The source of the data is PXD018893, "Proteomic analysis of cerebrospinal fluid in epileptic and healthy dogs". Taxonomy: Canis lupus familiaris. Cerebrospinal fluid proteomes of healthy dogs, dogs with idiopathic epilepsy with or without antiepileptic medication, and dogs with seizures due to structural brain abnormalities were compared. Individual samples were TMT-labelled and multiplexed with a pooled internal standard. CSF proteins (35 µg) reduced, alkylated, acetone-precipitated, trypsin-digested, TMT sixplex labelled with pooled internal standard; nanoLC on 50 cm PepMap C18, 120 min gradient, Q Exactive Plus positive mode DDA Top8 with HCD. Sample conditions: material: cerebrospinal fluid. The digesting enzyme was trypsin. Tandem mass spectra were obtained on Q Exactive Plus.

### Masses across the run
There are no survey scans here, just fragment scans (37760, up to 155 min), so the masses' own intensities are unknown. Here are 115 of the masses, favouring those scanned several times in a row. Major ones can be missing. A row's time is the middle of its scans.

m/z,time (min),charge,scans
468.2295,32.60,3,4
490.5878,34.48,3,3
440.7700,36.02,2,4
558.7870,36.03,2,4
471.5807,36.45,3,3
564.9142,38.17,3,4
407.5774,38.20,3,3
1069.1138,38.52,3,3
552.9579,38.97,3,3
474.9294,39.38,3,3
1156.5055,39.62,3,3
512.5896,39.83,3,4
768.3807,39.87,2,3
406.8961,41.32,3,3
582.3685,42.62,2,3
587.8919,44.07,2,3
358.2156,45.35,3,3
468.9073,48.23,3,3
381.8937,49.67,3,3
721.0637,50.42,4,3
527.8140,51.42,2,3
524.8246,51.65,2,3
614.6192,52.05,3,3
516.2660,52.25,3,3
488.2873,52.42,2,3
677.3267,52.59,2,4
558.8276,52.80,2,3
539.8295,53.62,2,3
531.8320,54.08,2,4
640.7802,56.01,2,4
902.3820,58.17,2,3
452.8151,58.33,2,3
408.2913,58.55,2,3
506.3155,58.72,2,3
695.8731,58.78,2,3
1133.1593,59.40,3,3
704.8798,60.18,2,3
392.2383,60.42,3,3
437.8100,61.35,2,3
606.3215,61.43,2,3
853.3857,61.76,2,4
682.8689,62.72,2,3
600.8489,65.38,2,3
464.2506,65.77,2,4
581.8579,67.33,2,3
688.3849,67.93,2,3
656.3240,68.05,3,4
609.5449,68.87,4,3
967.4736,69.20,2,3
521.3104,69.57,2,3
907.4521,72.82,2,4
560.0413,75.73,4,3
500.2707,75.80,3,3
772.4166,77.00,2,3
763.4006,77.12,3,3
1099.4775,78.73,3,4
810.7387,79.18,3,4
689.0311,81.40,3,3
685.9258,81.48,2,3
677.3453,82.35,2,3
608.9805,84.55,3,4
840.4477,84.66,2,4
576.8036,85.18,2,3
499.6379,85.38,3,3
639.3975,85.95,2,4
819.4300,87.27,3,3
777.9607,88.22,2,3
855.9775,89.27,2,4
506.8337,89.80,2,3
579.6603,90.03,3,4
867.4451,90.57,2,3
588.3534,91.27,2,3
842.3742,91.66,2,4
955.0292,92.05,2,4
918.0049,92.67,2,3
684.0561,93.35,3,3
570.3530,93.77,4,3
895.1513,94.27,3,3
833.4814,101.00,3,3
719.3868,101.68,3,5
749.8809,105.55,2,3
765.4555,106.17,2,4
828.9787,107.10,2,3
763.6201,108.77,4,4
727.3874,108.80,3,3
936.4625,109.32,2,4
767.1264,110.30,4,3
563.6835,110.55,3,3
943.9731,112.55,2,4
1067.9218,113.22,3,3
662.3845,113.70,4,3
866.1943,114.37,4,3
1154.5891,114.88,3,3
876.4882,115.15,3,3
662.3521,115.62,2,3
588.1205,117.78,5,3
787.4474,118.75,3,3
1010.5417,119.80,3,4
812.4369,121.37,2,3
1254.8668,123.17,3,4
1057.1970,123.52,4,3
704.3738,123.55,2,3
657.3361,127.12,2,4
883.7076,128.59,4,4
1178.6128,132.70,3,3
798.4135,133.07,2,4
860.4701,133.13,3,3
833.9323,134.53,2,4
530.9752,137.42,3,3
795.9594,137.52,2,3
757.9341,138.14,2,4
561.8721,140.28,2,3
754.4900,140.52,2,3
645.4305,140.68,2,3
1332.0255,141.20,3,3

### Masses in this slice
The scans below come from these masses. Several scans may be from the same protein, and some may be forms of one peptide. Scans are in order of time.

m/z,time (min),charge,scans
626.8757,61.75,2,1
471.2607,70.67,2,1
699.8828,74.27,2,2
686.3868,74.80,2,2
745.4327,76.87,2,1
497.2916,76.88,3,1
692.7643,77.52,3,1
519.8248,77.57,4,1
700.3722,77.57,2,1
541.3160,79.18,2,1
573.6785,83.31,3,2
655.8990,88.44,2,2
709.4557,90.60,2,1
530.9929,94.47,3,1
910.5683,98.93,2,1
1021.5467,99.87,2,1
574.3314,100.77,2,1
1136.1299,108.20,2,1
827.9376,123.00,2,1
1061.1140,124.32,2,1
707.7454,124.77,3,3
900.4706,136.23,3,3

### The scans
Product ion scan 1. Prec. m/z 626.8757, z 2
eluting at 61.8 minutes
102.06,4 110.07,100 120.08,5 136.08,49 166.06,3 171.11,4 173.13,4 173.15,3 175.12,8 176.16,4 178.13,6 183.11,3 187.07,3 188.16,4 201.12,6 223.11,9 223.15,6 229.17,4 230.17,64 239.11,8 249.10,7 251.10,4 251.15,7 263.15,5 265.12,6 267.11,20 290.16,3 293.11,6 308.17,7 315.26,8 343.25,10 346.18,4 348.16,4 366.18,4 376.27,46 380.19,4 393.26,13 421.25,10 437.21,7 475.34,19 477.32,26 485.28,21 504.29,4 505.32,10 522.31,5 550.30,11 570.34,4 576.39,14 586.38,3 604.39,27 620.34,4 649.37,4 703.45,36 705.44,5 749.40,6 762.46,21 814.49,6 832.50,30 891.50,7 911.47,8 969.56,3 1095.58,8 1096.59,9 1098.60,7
Interpreted peaks: 102.06 immonium E | 110.07 immonium H | 171.11 b2 | 223.15 int. LH-CO | 230.17 intact tag | 239.11 int. HE-CO | 249.10 int. HE-H2O | 251.15 int. LH | 267.11 int. HE | 308.17 int. GLH | 348.16 int. HEV-H2O | 366.18 int. HEV | 376.27 y1 | 380.19 int. LHE | 393.26 a4 | 421.25 b4 | 437.21 int. GLHE | 475.34 y2 | 485.28 y6 2+ | 522.31 a5 | 550.30 b5 | 570.34 y8 2+ | 586.38 y3-H2O | 604.39 y3 | 649.37 b6 | 703.45 y4 | 814.49 y5-H2O | 832.50 y5 | 969.56 y6
Peptide: IGLHEVEVK[TMT6plex]
ID confidence: confident, 99%
From: Complement C3 (C3, A0A8C0NYP3)

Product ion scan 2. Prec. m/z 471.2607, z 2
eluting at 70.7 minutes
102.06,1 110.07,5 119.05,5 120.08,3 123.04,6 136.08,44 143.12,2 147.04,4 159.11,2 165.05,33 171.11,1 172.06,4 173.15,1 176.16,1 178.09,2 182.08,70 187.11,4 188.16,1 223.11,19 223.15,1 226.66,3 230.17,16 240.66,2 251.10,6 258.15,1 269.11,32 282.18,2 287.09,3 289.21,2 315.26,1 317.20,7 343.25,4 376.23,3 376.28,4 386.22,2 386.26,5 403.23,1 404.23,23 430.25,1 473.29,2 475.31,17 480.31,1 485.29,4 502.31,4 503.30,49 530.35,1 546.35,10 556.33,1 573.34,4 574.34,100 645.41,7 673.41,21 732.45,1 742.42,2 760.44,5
Interpreted peaks: 136.08 immonium Y | 143.12 int. VA-CO | 159.11 int. SV-CO | 171.11 int. VA | 182.08 y1 | 187.11 int. SV | 230.17 intact tag | 251.10 y2-H2O | 258.15 int. SVA | 269.11 y2 | 289.21 a1 | 317.20 b1 | 386.22 b2-H2O | 404.23 b2 | 475.31 a3 | 485.29 b3-H2O | 503.30 b3 | 546.35 a4 | 556.33 b4-H2O | 574.34 b4 | 645.41 a5 | 673.41 b5 | 732.45 a6 | 742.42 b6-H2O | 760.44 b6
Peptide: [TMT6plex]-SSVAVSY
ID confidence: confident, 99%
From: Complement C3 (C3, A0A8C0NYP3)

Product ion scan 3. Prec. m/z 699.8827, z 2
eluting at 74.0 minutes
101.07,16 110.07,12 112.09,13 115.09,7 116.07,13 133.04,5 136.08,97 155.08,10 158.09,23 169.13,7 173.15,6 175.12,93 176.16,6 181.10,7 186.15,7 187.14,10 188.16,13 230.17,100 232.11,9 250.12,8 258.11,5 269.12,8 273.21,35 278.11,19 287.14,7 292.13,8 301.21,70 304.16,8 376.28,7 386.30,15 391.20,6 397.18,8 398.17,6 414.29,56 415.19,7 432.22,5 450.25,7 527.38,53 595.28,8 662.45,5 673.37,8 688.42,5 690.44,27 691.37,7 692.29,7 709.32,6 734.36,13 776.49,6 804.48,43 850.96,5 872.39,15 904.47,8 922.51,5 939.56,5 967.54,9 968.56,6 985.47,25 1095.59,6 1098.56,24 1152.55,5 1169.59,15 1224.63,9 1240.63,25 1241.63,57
Interpreted peaks: 101.07 immonium Q | 112.09 immonium R-NH3 | 136.08 immonium Y | 158.09 y1-NH3 | 175.12 y1 | 230.17 intact tag | 250.12 int. YN-CO | 258.11 int. QE | 273.21 a1 | 278.11 int. YN | 287.14 y2-NH3 | 292.13 int. YQ | 301.21 b1 | 304.16 y2 | 386.30 a2 | 391.20 int. LYN | 414.29 b2 | 415.19 y3-NH3 | 432.22 y3 | 527.38 b3 | 595.28 y4 | 662.45 a4 | 690.44 b4 | 691.37 prec-NH3 2+ | 709.32 y5 | 776.49 a5 | 804.48 b5 | 872.39 y6 | 967.54 b6 | 985.47 y7 | 1098.56 y8
Peptide: [TMT6plex]-AILYNYQER
ID confidence: confident, 99%
From: Complement C3 (C3, A0A8C0NYP3)

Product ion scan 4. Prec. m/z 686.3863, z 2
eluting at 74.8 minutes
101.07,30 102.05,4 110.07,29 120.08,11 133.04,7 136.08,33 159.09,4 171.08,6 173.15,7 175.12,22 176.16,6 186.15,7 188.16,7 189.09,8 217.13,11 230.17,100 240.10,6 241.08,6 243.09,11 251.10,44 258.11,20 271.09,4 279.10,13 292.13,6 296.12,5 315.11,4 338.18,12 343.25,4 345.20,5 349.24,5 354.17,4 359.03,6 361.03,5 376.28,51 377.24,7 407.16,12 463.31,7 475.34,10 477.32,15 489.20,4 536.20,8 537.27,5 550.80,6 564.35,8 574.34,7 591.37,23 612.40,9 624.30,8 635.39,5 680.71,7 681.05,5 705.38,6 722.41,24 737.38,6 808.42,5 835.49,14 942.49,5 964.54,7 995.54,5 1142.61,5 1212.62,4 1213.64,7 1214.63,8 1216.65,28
Interpreted peaks: 120.08 immonium F | 133.04 immonium C(cam) | 230.17 intact tag | 349.24 a1 | 376.28 y1 | 377.24 b1 | 463.31 y2 | 537.27 b2 | 564.35 y3 | 624.30 b3 | 635.39 y4 | 737.38 b4 | 808.42 b5 | 995.54 y7
Peptide: [TMT6plex]-FC[Carbamidomethyl]SLATSK[TMT6plex]
ID confidence: confident, 99%
From: Complement C3 (C3, A0A8C0NYP3)

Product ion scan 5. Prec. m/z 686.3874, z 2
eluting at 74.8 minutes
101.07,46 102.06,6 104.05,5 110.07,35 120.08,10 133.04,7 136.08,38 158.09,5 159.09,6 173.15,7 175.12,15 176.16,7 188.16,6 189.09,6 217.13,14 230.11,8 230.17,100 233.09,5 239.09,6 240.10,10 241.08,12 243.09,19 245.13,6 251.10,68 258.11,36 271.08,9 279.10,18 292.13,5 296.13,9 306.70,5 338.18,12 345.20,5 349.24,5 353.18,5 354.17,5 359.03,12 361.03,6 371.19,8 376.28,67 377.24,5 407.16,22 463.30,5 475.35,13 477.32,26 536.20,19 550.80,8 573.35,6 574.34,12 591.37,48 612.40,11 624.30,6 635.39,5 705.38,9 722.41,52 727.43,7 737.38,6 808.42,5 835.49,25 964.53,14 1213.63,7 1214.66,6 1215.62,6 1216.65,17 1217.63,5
Same precursor as scan 4 and at about the same time. The peaks in common include that scan's b1, b3, b4, b5, y1, y2 and y4.
Interpreted peaks: 120.08 immonium F | 133.04 immonium C(cam) | 230.17 intact tag | 349.24 a1 | 376.28 y1 | 377.24 b1 | 463.30 y2 | 624.30 b3 | 635.39 y4 | 737.38 b4 | 808.42 b5
Peptide: [TMT6plex]-FC[Carbamidomethyl]SLATSK[TMT6plex]
ID confidence: probable, 85%
From: Complement C3 (C3, A0A8C0NYP3)

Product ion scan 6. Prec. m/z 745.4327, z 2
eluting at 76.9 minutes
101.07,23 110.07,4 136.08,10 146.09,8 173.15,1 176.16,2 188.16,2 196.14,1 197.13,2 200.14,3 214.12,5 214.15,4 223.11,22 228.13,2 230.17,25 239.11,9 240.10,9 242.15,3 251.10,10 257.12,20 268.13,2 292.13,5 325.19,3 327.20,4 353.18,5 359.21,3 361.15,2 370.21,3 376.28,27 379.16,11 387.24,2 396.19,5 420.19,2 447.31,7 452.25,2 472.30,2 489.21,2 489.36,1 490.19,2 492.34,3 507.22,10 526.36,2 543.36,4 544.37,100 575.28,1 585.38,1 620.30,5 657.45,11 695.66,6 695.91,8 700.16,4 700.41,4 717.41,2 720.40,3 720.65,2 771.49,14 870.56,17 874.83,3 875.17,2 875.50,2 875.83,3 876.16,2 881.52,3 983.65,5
Interpreted peaks: 101.07 immonium Q | 136.08 immonium Y | 200.14 int. NI-CO | 214.12 int. VN | 214.15 int. QI-CO | 223.11 a2 | 228.13 int. NI | 230.17 intact tag | 242.15 int. QI | 251.10 b2 | 257.12 int. QQ | 292.13 int. YQ | 325.19 int. NIP | 327.20 int. IVN | 361.15 b3-H2O | 370.21 int. QQI | 376.28 y1 | 379.16 b3 | 420.19 int. YQQ | 447.31 y2 | 489.21 b4-H2O | 490.19 b4-NH3 | 507.22 b4 | 526.36 y3-H2O | 544.37 y3 | 620.30 b5 | 657.45 y4 | 771.49 y5 | 870.56 y6 | 983.65 y7
Peptide: SYQQIVNIPAK[TMT6plex]
ID confidence: confident, 99%
From: Complement C3 (C3, A0A8C0NYP3)

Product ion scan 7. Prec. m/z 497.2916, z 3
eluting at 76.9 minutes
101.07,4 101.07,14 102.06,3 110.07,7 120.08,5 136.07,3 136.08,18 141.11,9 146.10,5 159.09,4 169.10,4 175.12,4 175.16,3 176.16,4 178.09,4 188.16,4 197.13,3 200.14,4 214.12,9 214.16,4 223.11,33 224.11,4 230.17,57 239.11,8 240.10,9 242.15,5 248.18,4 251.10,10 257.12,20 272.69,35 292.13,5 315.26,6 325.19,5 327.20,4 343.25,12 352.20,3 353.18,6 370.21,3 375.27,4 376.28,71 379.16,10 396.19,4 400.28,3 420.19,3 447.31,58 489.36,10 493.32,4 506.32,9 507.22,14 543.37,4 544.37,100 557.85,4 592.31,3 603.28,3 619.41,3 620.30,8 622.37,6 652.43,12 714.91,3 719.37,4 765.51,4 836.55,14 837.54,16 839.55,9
The same neutral mass as scan 6, in a different charge state and at about the same time. The peaks in common include that scan's b2, b3, b4, b5, y1, y2 and y3.
Interpreted peaks: 214.12 int. VN | 223.11 a2 | 230.17 intact tag | 242.15 int. QI | 251.10 b2 | 257.12 int. QQ | 272.69 y3 2+ | 292.13 int. YQ | 325.19 int. NIP | 327.20 int. IVN | 370.21 int. QQI | 376.28 y1 | 379.16 b3 | 420.19 int. YQQ | 447.31 y2 | 507.22 b4 | 544.37 y3 | 592.31 a5 | 603.28 b5-NH3 | 620.30 b5 | 719.37 b6
Peptide: SYQQIVNIPAK[TMT6plex]
ID confidence: confident, 99%
From: Complement C3 (C3, A0A8C0NYP3)

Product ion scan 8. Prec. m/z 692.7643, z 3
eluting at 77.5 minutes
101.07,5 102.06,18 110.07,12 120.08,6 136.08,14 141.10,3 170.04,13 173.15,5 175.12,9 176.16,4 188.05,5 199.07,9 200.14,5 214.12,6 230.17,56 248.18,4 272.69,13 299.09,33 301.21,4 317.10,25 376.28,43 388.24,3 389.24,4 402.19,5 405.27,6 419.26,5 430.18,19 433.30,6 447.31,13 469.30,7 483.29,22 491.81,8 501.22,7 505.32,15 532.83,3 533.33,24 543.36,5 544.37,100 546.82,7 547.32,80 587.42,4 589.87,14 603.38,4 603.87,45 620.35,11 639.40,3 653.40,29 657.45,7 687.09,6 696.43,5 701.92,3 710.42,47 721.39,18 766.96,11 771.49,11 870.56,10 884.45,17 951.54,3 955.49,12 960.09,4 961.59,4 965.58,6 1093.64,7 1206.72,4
Relative to scan 7, the neutral mass is about 586.42 Da heavier. Recurring here: that scan's y1, y2, y3 and y3 2+. Moved by the same mass: scan 7's b3 to 965.58 (b4 here), b4 to 1093.64 (b5 here), b5 to 1206.72 (b6 here).
Interpreted peaks: 101.07 immonium Q | 136.08 immonium Y | 214.12 int. VN | 230.17 intact tag | 272.69 y3 2+ | 376.28 y1 | 419.26 b3 2+ | 447.31 y2 | 483.29 b4 2+ | 544.37 y3 | 547.32 b5 2+ | 587.42 b1 | 603.87 b6 2+ | 653.40 b7 2+ | 657.45 y4 | 687.09 prec-NH3 3+ | 701.92 y10 2+ | 710.42 b8 2+ | 766.96 b9 2+ | 771.49 y5 | 870.56 y6 | 965.58 b4 | 1093.64 b5 | 1206.72 b6
Peptide: [TMT6plex]-K[TMT6plex]SYQQIVNIPAK[TMT6plex]
ID confidence: confident, 99%
From: Complement C3 (C3, A0A8C0NYP3)

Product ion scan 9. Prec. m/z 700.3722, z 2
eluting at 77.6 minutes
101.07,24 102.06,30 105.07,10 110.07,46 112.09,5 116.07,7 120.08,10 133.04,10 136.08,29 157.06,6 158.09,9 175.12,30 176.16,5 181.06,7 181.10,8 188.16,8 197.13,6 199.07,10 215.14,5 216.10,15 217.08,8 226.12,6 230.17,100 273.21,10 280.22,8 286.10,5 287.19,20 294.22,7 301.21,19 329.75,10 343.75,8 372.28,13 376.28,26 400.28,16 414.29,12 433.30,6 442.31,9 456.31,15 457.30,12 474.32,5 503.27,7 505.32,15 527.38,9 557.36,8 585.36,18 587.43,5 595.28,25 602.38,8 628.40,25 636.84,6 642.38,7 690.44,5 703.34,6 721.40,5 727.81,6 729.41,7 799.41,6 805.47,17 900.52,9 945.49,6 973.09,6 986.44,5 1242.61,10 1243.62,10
Compared with scan 3, this peptide measures about 0.98 Da heavier. The peaks in common include scan 3's b1, b2, b3, b4, y1 and y4. Shifted by that mass: that scan's b5 to 805.47, y7 to 986.44.
Interpreted peaks: 101.07 immonium Q | 102.06 immonium E | 112.09 immonium R-NH3 | 136.08 immonium Y | 158.09 y1-NH3 | 175.12 y1 | 230.17 intact tag | 273.21 a1 | 301.21 b1 | 414.29 b2 | 527.38 b3 | 595.28 y4 | 690.44 b4 | 805.47 b5 | 986.44 y7
Peptide: [TMT6plex]-AILYN[Deamidated]YQER
ID confidence: confident, 99%
From: Complement C3 (C3, A0A8C0NYP3)

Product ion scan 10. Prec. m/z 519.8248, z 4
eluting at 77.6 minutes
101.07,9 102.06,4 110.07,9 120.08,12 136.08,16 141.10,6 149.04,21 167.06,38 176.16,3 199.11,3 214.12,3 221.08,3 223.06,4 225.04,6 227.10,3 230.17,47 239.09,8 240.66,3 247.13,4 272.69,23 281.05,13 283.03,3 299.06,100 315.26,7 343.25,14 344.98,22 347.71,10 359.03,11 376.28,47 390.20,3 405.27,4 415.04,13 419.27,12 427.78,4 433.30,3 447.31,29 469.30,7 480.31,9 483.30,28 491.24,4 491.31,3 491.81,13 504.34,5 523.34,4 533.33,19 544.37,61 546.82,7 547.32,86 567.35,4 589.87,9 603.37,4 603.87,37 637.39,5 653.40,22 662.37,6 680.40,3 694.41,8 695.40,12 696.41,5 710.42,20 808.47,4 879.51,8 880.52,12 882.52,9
Same neutral mass as scan 8, in a different charge state and at about the same time. Recurring here: scan 8's b5 2+, b6 2+, b7 2+, b8 2+, y1, y2, y3 and y3 2+.
Interpreted peaks: 101.07 immonium Q | 136.08 immonium Y | 214.12 int. VN | 230.17 intact tag | 272.69 y3 2+ | 376.28 y1 | 419.27 b3 2+ | 447.31 y2 | 483.30 b4 2+ | 544.37 y3 | 547.32 b5 2+ | 603.87 b6 2+ | 653.40 b7 2+ | 710.42 b8 2+
Peptide: [TMT6plex]-K[TMT6plex]SYQQIVNIPAK[TMT6plex]
ID confidence: confident, 99%
From: Complement C3 (C3, A0A8C0NYP3)

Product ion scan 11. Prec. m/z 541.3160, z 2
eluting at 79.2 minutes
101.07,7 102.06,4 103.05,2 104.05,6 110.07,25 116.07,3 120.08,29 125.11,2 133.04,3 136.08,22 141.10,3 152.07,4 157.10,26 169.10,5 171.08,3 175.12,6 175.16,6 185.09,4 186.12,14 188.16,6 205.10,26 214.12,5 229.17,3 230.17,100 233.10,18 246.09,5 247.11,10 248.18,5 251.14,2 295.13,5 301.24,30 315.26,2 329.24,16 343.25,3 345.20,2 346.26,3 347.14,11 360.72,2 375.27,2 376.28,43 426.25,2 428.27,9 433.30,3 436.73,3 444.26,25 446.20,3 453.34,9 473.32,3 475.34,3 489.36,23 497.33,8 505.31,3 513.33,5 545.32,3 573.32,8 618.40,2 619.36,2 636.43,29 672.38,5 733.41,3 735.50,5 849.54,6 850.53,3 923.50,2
Interpreted peaks: 104.05 immonium M | 120.08 immonium F | 205.10 a2 | 230.17 intact tag | 233.10 b2 | 347.14 b3 | 376.28 y1 | 446.20 b4 | 489.36 y2 | 636.43 y3 | 735.50 y4 | 849.54 y5
Peptide: TMNVFLK[TMT6plex]
ID confidence: confident, 98%
From: Complement C3 (C3, A0A8C0NYP3)

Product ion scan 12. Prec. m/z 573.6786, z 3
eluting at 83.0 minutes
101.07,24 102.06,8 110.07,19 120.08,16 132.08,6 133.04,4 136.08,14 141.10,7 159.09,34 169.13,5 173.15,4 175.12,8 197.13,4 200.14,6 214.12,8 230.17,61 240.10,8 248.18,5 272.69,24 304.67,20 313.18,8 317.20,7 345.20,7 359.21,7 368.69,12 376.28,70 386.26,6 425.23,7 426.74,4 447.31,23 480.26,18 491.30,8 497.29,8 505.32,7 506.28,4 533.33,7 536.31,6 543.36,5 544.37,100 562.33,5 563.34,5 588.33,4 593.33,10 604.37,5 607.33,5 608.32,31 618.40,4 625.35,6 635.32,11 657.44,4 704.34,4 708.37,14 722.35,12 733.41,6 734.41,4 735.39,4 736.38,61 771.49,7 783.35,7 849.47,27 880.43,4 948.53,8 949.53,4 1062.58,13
Relative to scan 7, the neutral mass is about 229.16 Da heavier. Shared peaks include scan 7's y1, y2, y3 and y3 2+. Moved by the same mass: that scan's b2 to 480.26, b3 to 608.32, b4 to 736.38, b5 to 849.47, b6 to 948.53.
Interpreted peaks: 101.07 immonium Q | 136.08 immonium Y | 214.12 int. VN | 230.17 intact tag | 272.69 y3 2+ | 317.20 b1 | 376.28 y1 | 447.31 y2 | 480.26 b2 | 544.37 y3 | 608.32 b3 | 736.38 b4 | 771.49 y5 | 849.47 b5 | 948.53 b6 | 1062.58 b7
Peptide: [TMT6plex]-SYQQIVNIPAK[TMT6plex]
ID confidence: confident, 99%
From: Complement C3 (C3, A0A8C0NYP3)

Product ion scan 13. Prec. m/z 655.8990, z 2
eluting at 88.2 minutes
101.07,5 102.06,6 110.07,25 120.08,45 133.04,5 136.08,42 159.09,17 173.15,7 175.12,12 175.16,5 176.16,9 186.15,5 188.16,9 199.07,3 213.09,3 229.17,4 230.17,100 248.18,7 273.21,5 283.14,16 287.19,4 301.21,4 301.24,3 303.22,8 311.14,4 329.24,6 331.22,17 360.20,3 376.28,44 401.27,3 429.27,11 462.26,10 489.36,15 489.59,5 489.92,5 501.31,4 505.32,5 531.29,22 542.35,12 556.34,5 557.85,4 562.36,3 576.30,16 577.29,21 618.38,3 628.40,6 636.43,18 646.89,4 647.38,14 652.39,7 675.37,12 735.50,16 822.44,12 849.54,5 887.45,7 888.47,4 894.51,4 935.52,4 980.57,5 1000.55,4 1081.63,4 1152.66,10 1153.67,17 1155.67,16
Compared with scan 11, the neutral mass is about 229.17 Da heavier. Shared peaks include scan 11's y1, y2, y3, y4 and y5. Moved by the same mass: that scan's b2 to 462.26, b3 to 576.30, b4 to 675.37.
Interpreted peaks: 120.08 immonium F | 230.17 intact tag | 303.22 a1 | 331.22 b1 | 376.28 y1 | 462.26 b2 | 489.36 y2 | 576.30 b3 | 636.43 y3 | 646.89 prec-H2O 2+ | 647.38 prec-NH3 2+ | 675.37 b4 | 735.50 y4 | 822.44 b5 | 849.54 y5 | 935.52 b6 | 980.57 y6
Peptide: [TMT6plex]-TMNVFLK[TMT6plex]
ID confidence: confident, 99%
From: Complement C3 (C3, A0A8C0NYP3)

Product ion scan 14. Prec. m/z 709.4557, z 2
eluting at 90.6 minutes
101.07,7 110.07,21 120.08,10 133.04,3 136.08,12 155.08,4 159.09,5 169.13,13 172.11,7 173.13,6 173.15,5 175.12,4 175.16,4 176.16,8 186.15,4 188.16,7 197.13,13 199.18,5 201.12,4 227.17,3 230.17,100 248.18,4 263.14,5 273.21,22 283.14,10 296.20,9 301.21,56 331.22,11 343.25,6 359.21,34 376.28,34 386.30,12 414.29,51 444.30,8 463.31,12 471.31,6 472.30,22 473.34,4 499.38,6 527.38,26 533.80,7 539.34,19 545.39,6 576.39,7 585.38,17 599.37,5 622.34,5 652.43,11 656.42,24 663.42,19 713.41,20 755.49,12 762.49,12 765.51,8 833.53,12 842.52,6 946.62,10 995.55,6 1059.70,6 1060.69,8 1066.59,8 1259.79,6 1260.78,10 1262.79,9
Interpreted peaks: 230.17 intact tag | 331.22 a1 | 359.21 b1 | 376.28 y1 | 444.30 a2 | 463.31 y2 | 472.30 b2 | 576.39 y3 | 585.38 b3 | 656.42 b4 | 663.42 y4 | 755.49 b5 | 762.49 y5 | 833.53 y6 | 842.52 b6 | 946.62 y7 | 1059.70 y8
Peptide: [TMT6plex]-EILAVSLSK[TMT6plex]
ID confidence: confident, 99%
From: Complement C3 (C3, A0A8C0NYP3)

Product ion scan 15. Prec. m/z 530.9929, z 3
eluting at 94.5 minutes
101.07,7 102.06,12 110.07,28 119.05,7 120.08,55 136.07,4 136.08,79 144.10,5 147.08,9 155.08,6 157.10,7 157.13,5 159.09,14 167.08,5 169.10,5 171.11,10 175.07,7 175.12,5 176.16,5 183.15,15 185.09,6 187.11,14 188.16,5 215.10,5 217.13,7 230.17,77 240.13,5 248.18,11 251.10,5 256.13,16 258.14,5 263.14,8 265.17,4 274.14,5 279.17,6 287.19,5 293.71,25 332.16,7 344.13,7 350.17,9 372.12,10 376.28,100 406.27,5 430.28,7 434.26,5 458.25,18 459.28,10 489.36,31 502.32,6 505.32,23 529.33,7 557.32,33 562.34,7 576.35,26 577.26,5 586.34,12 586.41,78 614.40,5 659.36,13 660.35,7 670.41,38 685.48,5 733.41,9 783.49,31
Interpreted peaks: 136.08 immonium Y | 147.08 a2 | 175.07 b2 | 230.17 intact tag | 240.13 int. SVA-H2O | 256.13 b3-H2O | 258.14 int. SVA | 274.14 b3 | 293.71 y3 2+ | 332.16 int. VSY-H2O | 350.17 int. VSY | 376.28 y1 | 489.36 y2 | 586.41 y3 | 685.48 y4
Peptide: SSVAVSYVIVPLK[TMT6plex]
ID confidence: confident, 99%
From: Complement C3 (C3, A0A8C0NYP3)

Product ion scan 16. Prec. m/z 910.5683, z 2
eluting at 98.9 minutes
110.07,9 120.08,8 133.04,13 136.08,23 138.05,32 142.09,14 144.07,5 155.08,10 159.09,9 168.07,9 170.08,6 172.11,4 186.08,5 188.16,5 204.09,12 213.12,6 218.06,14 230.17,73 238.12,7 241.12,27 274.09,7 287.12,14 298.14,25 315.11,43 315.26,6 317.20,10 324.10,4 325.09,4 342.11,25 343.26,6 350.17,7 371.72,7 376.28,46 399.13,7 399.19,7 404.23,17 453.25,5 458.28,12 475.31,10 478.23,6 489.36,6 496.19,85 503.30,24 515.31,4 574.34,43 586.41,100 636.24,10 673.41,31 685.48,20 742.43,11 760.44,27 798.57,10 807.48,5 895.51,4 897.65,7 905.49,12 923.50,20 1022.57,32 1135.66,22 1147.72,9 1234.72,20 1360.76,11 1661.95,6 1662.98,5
Relative to scan 15, this peptide measures about 229.17 Da heavier. The peaks in common include scan 15's y1, y2, y3 and y4. Moved by the same mass: scan 15's b2 to 404.23, b3 to 503.30.
Interpreted peaks: 136.08 immonium Y | 230.17 intact tag | 317.20 b1 | 350.17 int. VSY | 376.28 y1 | 404.23 b2 | 475.31 a3 | 489.36 y2 | 503.30 b3 | 574.34 b4 | 586.41 y3 | 673.41 b5 | 685.48 y4 | 742.43 b6-H2O | 760.44 b6 | 798.57 y5 | 895.51 a7 | 897.65 y6 | 905.49 b7-H2O | 923.50 b7 | 1022.57 b8 | 1135.66 b9 | 1147.72 y8 | 1234.72 b10
Peptide: [TMT6plex]-SSVAVSYVIVPLK[TMT6plex]
ID confidence: confident, 99%
From: Complement C3 (C3, A0A8C0NYP3)

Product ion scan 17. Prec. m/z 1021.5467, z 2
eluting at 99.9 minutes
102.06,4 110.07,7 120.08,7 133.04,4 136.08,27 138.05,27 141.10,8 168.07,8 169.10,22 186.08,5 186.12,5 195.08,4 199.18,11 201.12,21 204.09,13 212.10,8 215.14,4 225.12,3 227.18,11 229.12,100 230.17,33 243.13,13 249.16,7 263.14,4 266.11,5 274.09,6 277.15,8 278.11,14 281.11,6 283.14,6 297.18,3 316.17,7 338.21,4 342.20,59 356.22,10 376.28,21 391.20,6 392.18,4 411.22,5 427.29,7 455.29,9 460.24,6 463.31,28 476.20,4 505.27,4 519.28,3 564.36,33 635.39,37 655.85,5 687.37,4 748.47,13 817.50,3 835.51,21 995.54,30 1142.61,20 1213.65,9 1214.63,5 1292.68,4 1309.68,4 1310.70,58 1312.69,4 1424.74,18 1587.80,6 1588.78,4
Against scan 5, this peptide measures about 670.32 Da heavier. Shared peaks include that scan's y1, y2 and y4.
Interpreted peaks: 102.06 immonium E | 120.08 immonium F | 133.04 immonium C(cam) | 136.08 immonium Y | 141.10 int. PA-CO | 169.10 int. PA | 199.18 int. LL-CO | 201.12 a2 | 212.10 int. NP | 215.14 int. EL-CO | 225.12 int. EL-H2O | 227.18 int. LL | 229.12 b2 | 230.17 intact tag | 243.13 int. EL | 249.16 int. LY-CO | 277.15 int. LY | 278.11 int. YN | 283.14 int. NPA | 316.17 int. PAF | 338.21 int. ELL-H2O | 342.20 b3 | 356.22 int. ELL | 376.28 y1 | 391.20 int. LYN | 427.29 a4 | 455.29 b4 | 463.31 y2 | 476.20 int. PAFC[Carbamidomethyl] | 519.28 int. ELLY | 564.36 y3 | 635.39 y4 | 655.85 y10 2+ | 748.47 y5 | 817.50 y6-H2O | 835.51 y6 | 995.54 y7 | 1142.61 y8 | 1213.65 y9 | 1292.68 y10-H2O | 1310.70 y10 | 1424.74 y11 | 1587.80 y12
Peptide: VELLYNPAFC[Carbamidomethyl]SLATSK[TMT6plex]
ID confidence: confident, 99%
From: Complement C3 (C3, A0A8C0NYP3)

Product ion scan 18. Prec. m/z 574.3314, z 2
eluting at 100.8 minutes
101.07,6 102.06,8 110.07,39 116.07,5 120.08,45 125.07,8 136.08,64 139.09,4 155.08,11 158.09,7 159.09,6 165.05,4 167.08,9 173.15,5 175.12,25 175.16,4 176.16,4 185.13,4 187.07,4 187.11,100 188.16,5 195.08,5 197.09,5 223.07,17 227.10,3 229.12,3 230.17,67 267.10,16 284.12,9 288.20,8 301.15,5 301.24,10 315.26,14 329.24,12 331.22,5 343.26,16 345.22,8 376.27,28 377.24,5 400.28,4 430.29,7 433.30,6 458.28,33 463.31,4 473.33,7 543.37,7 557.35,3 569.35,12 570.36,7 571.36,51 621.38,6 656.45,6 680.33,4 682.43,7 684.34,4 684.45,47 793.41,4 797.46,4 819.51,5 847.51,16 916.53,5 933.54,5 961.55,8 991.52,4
Interpreted peaks: 102.06 immonium E | 136.08 immonium Y | 187.11 y2 | 230.17 intact tag | 284.12 y3-NH3 | 301.15 y3 | 301.24 a1 | 329.24 b1 | 430.29 a2 | 458.28 b2 | 543.37 a3 | 571.36 b3 | 656.45 a4 | 684.45 b4 | 819.51 a5 | 847.51 b5 | 961.55 b6
Peptide: [TMT6plex]-VELLYNPA
ID confidence: confident, 98%
From: Complement C3 (C3, A0A8C0NYP3)

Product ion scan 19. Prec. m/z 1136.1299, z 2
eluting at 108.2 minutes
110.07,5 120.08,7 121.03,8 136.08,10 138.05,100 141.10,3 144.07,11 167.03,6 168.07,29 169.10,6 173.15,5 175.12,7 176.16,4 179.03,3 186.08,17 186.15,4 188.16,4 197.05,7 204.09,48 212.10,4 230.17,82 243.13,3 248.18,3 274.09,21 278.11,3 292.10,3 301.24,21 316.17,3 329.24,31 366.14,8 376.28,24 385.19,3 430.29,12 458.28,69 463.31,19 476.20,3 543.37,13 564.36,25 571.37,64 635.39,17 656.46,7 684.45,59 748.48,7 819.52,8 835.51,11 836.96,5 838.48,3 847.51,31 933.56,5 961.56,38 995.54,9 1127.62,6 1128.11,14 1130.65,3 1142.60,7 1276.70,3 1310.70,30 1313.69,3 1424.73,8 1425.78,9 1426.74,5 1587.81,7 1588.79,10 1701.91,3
Relative to scan 17, the neutral mass is about 229.17 Da heavier. Recurring here: that scan's y3, y4, y5, y6, y7, y8, y10 and y12. Shifted by that mass: scan 17's b2 to 458.28, b3 to 571.37, b4 to 684.45.
Interpreted peaks: 120.08 immonium F | 136.08 immonium Y | 141.10 int. PA-CO | 169.10 int. PA | 212.10 int. NP | 230.17 intact tag | 243.13 int. EL | 278.11 int. YN | 301.24 a1 | 316.17 int. PAF | 329.24 b1 | 376.28 y1 | 430.29 a2 | 458.28 b2 | 463.31 y2 | 476.20 int. PAFC[Carbamidomethyl] | 543.37 a3 | 564.36 y3 | 571.37 b3 | 635.39 y4 | 656.46 a4 | 684.45 b4 | 748.48 y5 | 819.52 a5 | 835.51 y6 | 847.51 b5 | 933.56 a6 | 961.56 b6 | 995.54 y7 | 1127.62 prec-NH3 2+ | 1128.11 prec-NH3 2+ 13C | 1142.60 y8 | 1276.70 b9 | 1310.70 y10 | 1587.81 y12
Peptide: [TMT6plex]-VELLYNPAFC[Carbamidomethyl]SLATSK[TMT6plex]
ID confidence: confident, 99%
From: Complement C3 (C3, A0A8C0NYP3)

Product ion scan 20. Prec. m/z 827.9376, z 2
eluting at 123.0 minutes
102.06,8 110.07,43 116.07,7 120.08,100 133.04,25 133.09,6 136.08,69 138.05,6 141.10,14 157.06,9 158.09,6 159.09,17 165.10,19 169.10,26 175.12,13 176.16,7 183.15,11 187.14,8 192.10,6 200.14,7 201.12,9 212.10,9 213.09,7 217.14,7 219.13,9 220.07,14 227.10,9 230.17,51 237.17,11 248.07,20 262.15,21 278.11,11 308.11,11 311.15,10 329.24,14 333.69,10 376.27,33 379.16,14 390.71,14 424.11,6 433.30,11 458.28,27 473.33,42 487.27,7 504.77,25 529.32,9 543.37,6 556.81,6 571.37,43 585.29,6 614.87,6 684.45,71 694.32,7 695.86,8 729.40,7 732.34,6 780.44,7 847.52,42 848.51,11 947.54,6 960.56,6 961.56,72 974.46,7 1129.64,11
Relative to scan 18, the neutral mass is about 507.21 Da heavier. Recurring here: that scan's b1, b2, b3, b4, b5 and b6. Moved by the same mass: scan 18's y2 to 694.32 (y6 here).
Interpreted peaks: 102.06 immonium E | 120.08 immonium F | 133.04 immonium C(cam) | 136.08 immonium Y | 141.10 int. PA-CO | 169.10 int. PA | 201.12 y2-H2O | 212.10 int. NP | 219.13 y2 | 220.07 int. C[Carbamidomethyl]S-CO | 230.17 intact tag | 248.07 int. C[Carbamidomethyl]S | 278.11 int. YN | 308.11 int. FC[Carbamidomethyl] | 329.24 b1 | 379.16 y3 | 458.28 b2 | 543.37 a3 | 571.37 b3 | 684.45 b4 | 694.32 y6 | 847.52 b5 | 961.56 b6 | 1129.64 b8
Peptide: [TMT6plex]-VELLYNPAFC[Carbamidomethyl]SL
ID confidence: confident, 99%
From: Complement C3 (C3, A0A8C0NYP3)

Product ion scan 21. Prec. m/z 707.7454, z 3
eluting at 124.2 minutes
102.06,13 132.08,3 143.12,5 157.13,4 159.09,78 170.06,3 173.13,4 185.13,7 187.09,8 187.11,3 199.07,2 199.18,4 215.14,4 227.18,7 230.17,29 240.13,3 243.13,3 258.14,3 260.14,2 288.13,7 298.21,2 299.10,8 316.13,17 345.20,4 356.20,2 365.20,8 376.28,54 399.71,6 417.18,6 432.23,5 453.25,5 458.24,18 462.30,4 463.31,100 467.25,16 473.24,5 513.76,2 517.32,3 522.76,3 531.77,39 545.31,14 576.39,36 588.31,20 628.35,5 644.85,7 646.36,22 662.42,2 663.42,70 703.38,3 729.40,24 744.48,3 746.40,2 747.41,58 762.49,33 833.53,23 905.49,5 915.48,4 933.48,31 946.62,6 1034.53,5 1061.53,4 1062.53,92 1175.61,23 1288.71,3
Against scan 14, the neutral mass is about 703.32 Da heavier. The peaks in common include scan 14's y1, y2, y3, y4, y5, y6 and y7. Moved by the same mass: scan 14's b1 to 1062.53 (b7 here), b2 to 1175.61 (b8 here), b3 to 1288.71 (b9 here).
Interpreted peaks: 102.06 immonium E | 157.13 int. LA-CO | 159.09 immonium W | 185.13 int. LA | 187.11 int. VS | 199.18 int. IL-CO | 215.14 int. IT | 227.18 int. IL | 230.17 intact tag | 240.13 int. AVS-H2O | 243.13 int. EI | 258.14 int. AVS | 260.14 int. TW-CO | 288.13 int. TW | 298.21 int. ILA | 316.13 int. WE | 345.20 b1 | 376.28 y1 | 417.18 int. TWE | 432.23 b2 | 463.31 y2 | 517.32 a3 | 545.31 b3 | 576.39 y3 | 628.35 b4-H2O | 646.36 b4 | 663.42 y4 | 729.40 b5-H2O | 744.48 y5-H2O | 747.41 b5 | 762.49 y5 | 833.53 y6 | 905.49 a6 | 915.48 b6-H2O | 933.48 b6 | 946.62 y7 | 1034.53 a7 | 1062.53 b7 | 1175.61 b8 | 1288.71 b9
Peptide: [TMT6plex]-DSITTWEILAVSLSK[TMT6plex]
ID confidence: confident, 99%
From: Complement C3 (C3, A0A8C0NYP3)

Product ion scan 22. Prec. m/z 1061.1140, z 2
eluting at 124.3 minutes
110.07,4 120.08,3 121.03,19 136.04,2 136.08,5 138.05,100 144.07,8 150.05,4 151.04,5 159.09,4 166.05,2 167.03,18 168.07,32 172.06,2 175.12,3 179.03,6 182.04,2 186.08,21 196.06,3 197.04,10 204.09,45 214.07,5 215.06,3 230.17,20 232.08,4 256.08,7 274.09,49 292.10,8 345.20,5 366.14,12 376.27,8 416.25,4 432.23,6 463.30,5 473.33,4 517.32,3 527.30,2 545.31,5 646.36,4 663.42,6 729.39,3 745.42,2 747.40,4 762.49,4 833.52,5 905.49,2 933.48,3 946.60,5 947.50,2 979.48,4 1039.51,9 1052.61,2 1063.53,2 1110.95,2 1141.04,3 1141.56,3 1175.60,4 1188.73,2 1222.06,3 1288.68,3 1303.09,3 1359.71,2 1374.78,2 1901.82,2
The same neutral mass as scan 21, in a different charge state and at about the same time. Shared peaks include that scan's b8, b9, y1, y2, y4, y5, y6 and y7.
Interpreted peaks: 159.09 immonium W | 230.17 intact tag | 345.20 b1 | 376.27 y1 | 432.23 b2 | 463.30 y2 | 517.32 a3 | 527.30 b3-H2O | 545.31 b3 | 646.36 b4 | 663.42 y4 | 729.39 b5-H2O | 747.40 b5 | 762.49 y5 | 833.52 y6 | 905.49 a6 | 933.48 b6 | 946.60 y7 | 1052.61 prec-NH3 2+ | 1175.60 b8 | 1188.73 y9 | 1288.68 b9 | 1359.71 b10
Peptide: [TMT6plex]-DSITTWEILAVSLSK[TMT6plex]
ID confidence: confident, 99%
From: Complement C3 (C3, A0A8C0NYP3)

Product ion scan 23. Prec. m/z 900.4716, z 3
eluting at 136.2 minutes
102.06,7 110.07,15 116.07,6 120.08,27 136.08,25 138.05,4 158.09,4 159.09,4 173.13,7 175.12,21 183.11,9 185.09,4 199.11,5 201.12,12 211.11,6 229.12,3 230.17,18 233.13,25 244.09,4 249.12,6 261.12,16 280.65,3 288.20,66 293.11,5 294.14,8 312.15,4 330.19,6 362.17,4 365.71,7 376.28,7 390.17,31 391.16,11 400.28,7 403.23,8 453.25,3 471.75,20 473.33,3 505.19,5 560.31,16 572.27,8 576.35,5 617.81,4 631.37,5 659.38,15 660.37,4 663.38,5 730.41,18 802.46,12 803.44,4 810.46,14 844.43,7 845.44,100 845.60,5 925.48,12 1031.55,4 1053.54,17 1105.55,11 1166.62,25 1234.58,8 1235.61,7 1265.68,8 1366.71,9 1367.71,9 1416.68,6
Interpreted peaks: 102.06 immonium E | 120.08 immonium F | 136.08 immonium Y | 158.09 y1-NH3 | 173.13 int. VT-CO | 175.12 y1 | 183.11 int. VT-H2O | 201.12 int. VT | 211.11 int. EV-H2O | 229.12 int. EV | 230.17 intact tag | 233.13 int. PY-CO | 244.09 int. QD | 261.12 int. PY | 288.20 y2 | 293.11 int. YE | 390.17 int. PYE | 391.16 int. QDF | 400.28 b2 | 403.23 y3 | 505.19 int. DPYE | 560.31 b3 | 659.38 b4 | 663.38 y5 | 730.41 b5 | 810.46 y6 | 845.44 b6 | 925.48 y7 | 1053.54 y8 | 1105.55 b8 | 1166.62 y9 | 1265.68 y10
Peptide: [TMT6plex]-GIC[Carbamidomethyl]VADPYEVTVLQDFFIDLR
ID confidence: confident, 99%
From: Complement C3 (C3, A0A8C0NYP3)

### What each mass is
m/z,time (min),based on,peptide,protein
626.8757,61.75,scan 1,IGLHEVEVK[TMT6plex],Complement C3 (A0A8C0NYP3)
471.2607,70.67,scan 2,[TMT6plex]-SSVAVSY,Complement C3 (A0A8C0NYP3)
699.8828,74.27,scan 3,[TMT6plex]-AILYNYQER,Complement C3 (A0A8C0NYP3)
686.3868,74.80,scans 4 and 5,[TMT6plex]-FC[Carbamidomethyl]SLATSK[TMT6plex],Complement C3 (A0A8C0NYP3)
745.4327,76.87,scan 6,SYQQIVNIPAK[TMT6plex],Complement C3 (A0A8C0NYP3)
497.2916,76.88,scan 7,SYQQIVNIPAK[TMT6plex],Complement C3 (A0A8C0NYP3)
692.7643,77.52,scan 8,[TMT6plex]-K[TMT6plex]SYQQIVNIPAK[TMT6plex],Complement C3 (A0A8C0NYP3)
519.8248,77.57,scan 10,[TMT6plex]-K[TMT6plex]SYQQIVNIPAK[TMT6plex],Complement C3 (A0A8C0NYP3)
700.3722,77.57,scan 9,[TMT6plex]-AILYN[Deamidated]YQER,Complement C3 (A0A8C0NYP3)
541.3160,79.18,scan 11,TMNVFLK[TMT6plex],Complement C3 (A0A8C0NYP3)
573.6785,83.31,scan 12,[TMT6plex]-SYQQIVNIPAK[TMT6plex],Complement C3 (A0A8C0NYP3)
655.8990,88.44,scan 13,[TMT6plex]-TMNVFLK[TMT6plex],Complement C3 (A0A8C0NYP3)
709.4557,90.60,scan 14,[TMT6plex]-EILAVSLSK[TMT6plex],Complement C3 (A0A8C0NYP3)
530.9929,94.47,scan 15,SSVAVSYVIVPLK[TMT6plex],Complement C3 (A0A8C0NYP3)
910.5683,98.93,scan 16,[TMT6plex]-SSVAVSYVIVPLK[TMT6plex],Complement C3 (A0A8C0NYP3)
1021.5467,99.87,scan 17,VELLYNPAFC[Carbamidomethyl]SLATSK[TMT6plex],Complement C3 (A0A8C0NYP3)
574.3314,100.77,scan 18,[TMT6plex]-VELLYNPA,Complement C3 (A0A8C0NYP3)
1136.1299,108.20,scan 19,[TMT6plex]-VELLYNPAFC[Carbamidomethyl]SLATSK[TMT6plex],Complement C3 (A0A8C0NYP3)
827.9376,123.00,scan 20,[TMT6plex]-VELLYNPAFC[Carbamidomethyl]SL,Complement C3 (A0A8C0NYP3)
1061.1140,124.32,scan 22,[TMT6plex]-DSITTWEILAVSLSK[TMT6plex],Complement C3 (A0A8C0NYP3)
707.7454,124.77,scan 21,[TMT6plex]-DSITTWEILAVSLSK[TMT6plex],Complement C3 (A0A8C0NYP3)
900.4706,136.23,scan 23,[TMT6plex]-GIC[Carbamidomethyl]VADPYEVTVLQDFFIDLR,Complement C3 (A0A8C0NYP3)

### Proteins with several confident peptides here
- Scans 1, 2, 3, 4, 5, 6, 7, 8, 9, 10, 11, 12, 13, 14, 15, 16, 17, 18, 19, 20, 21, 22 and 23: 14 peptides of Complement C3 (C3, A0A8C0NYP3). These scans cover residues 840-861, 864-884, 899-907 and 914-963 of its 1713 residues.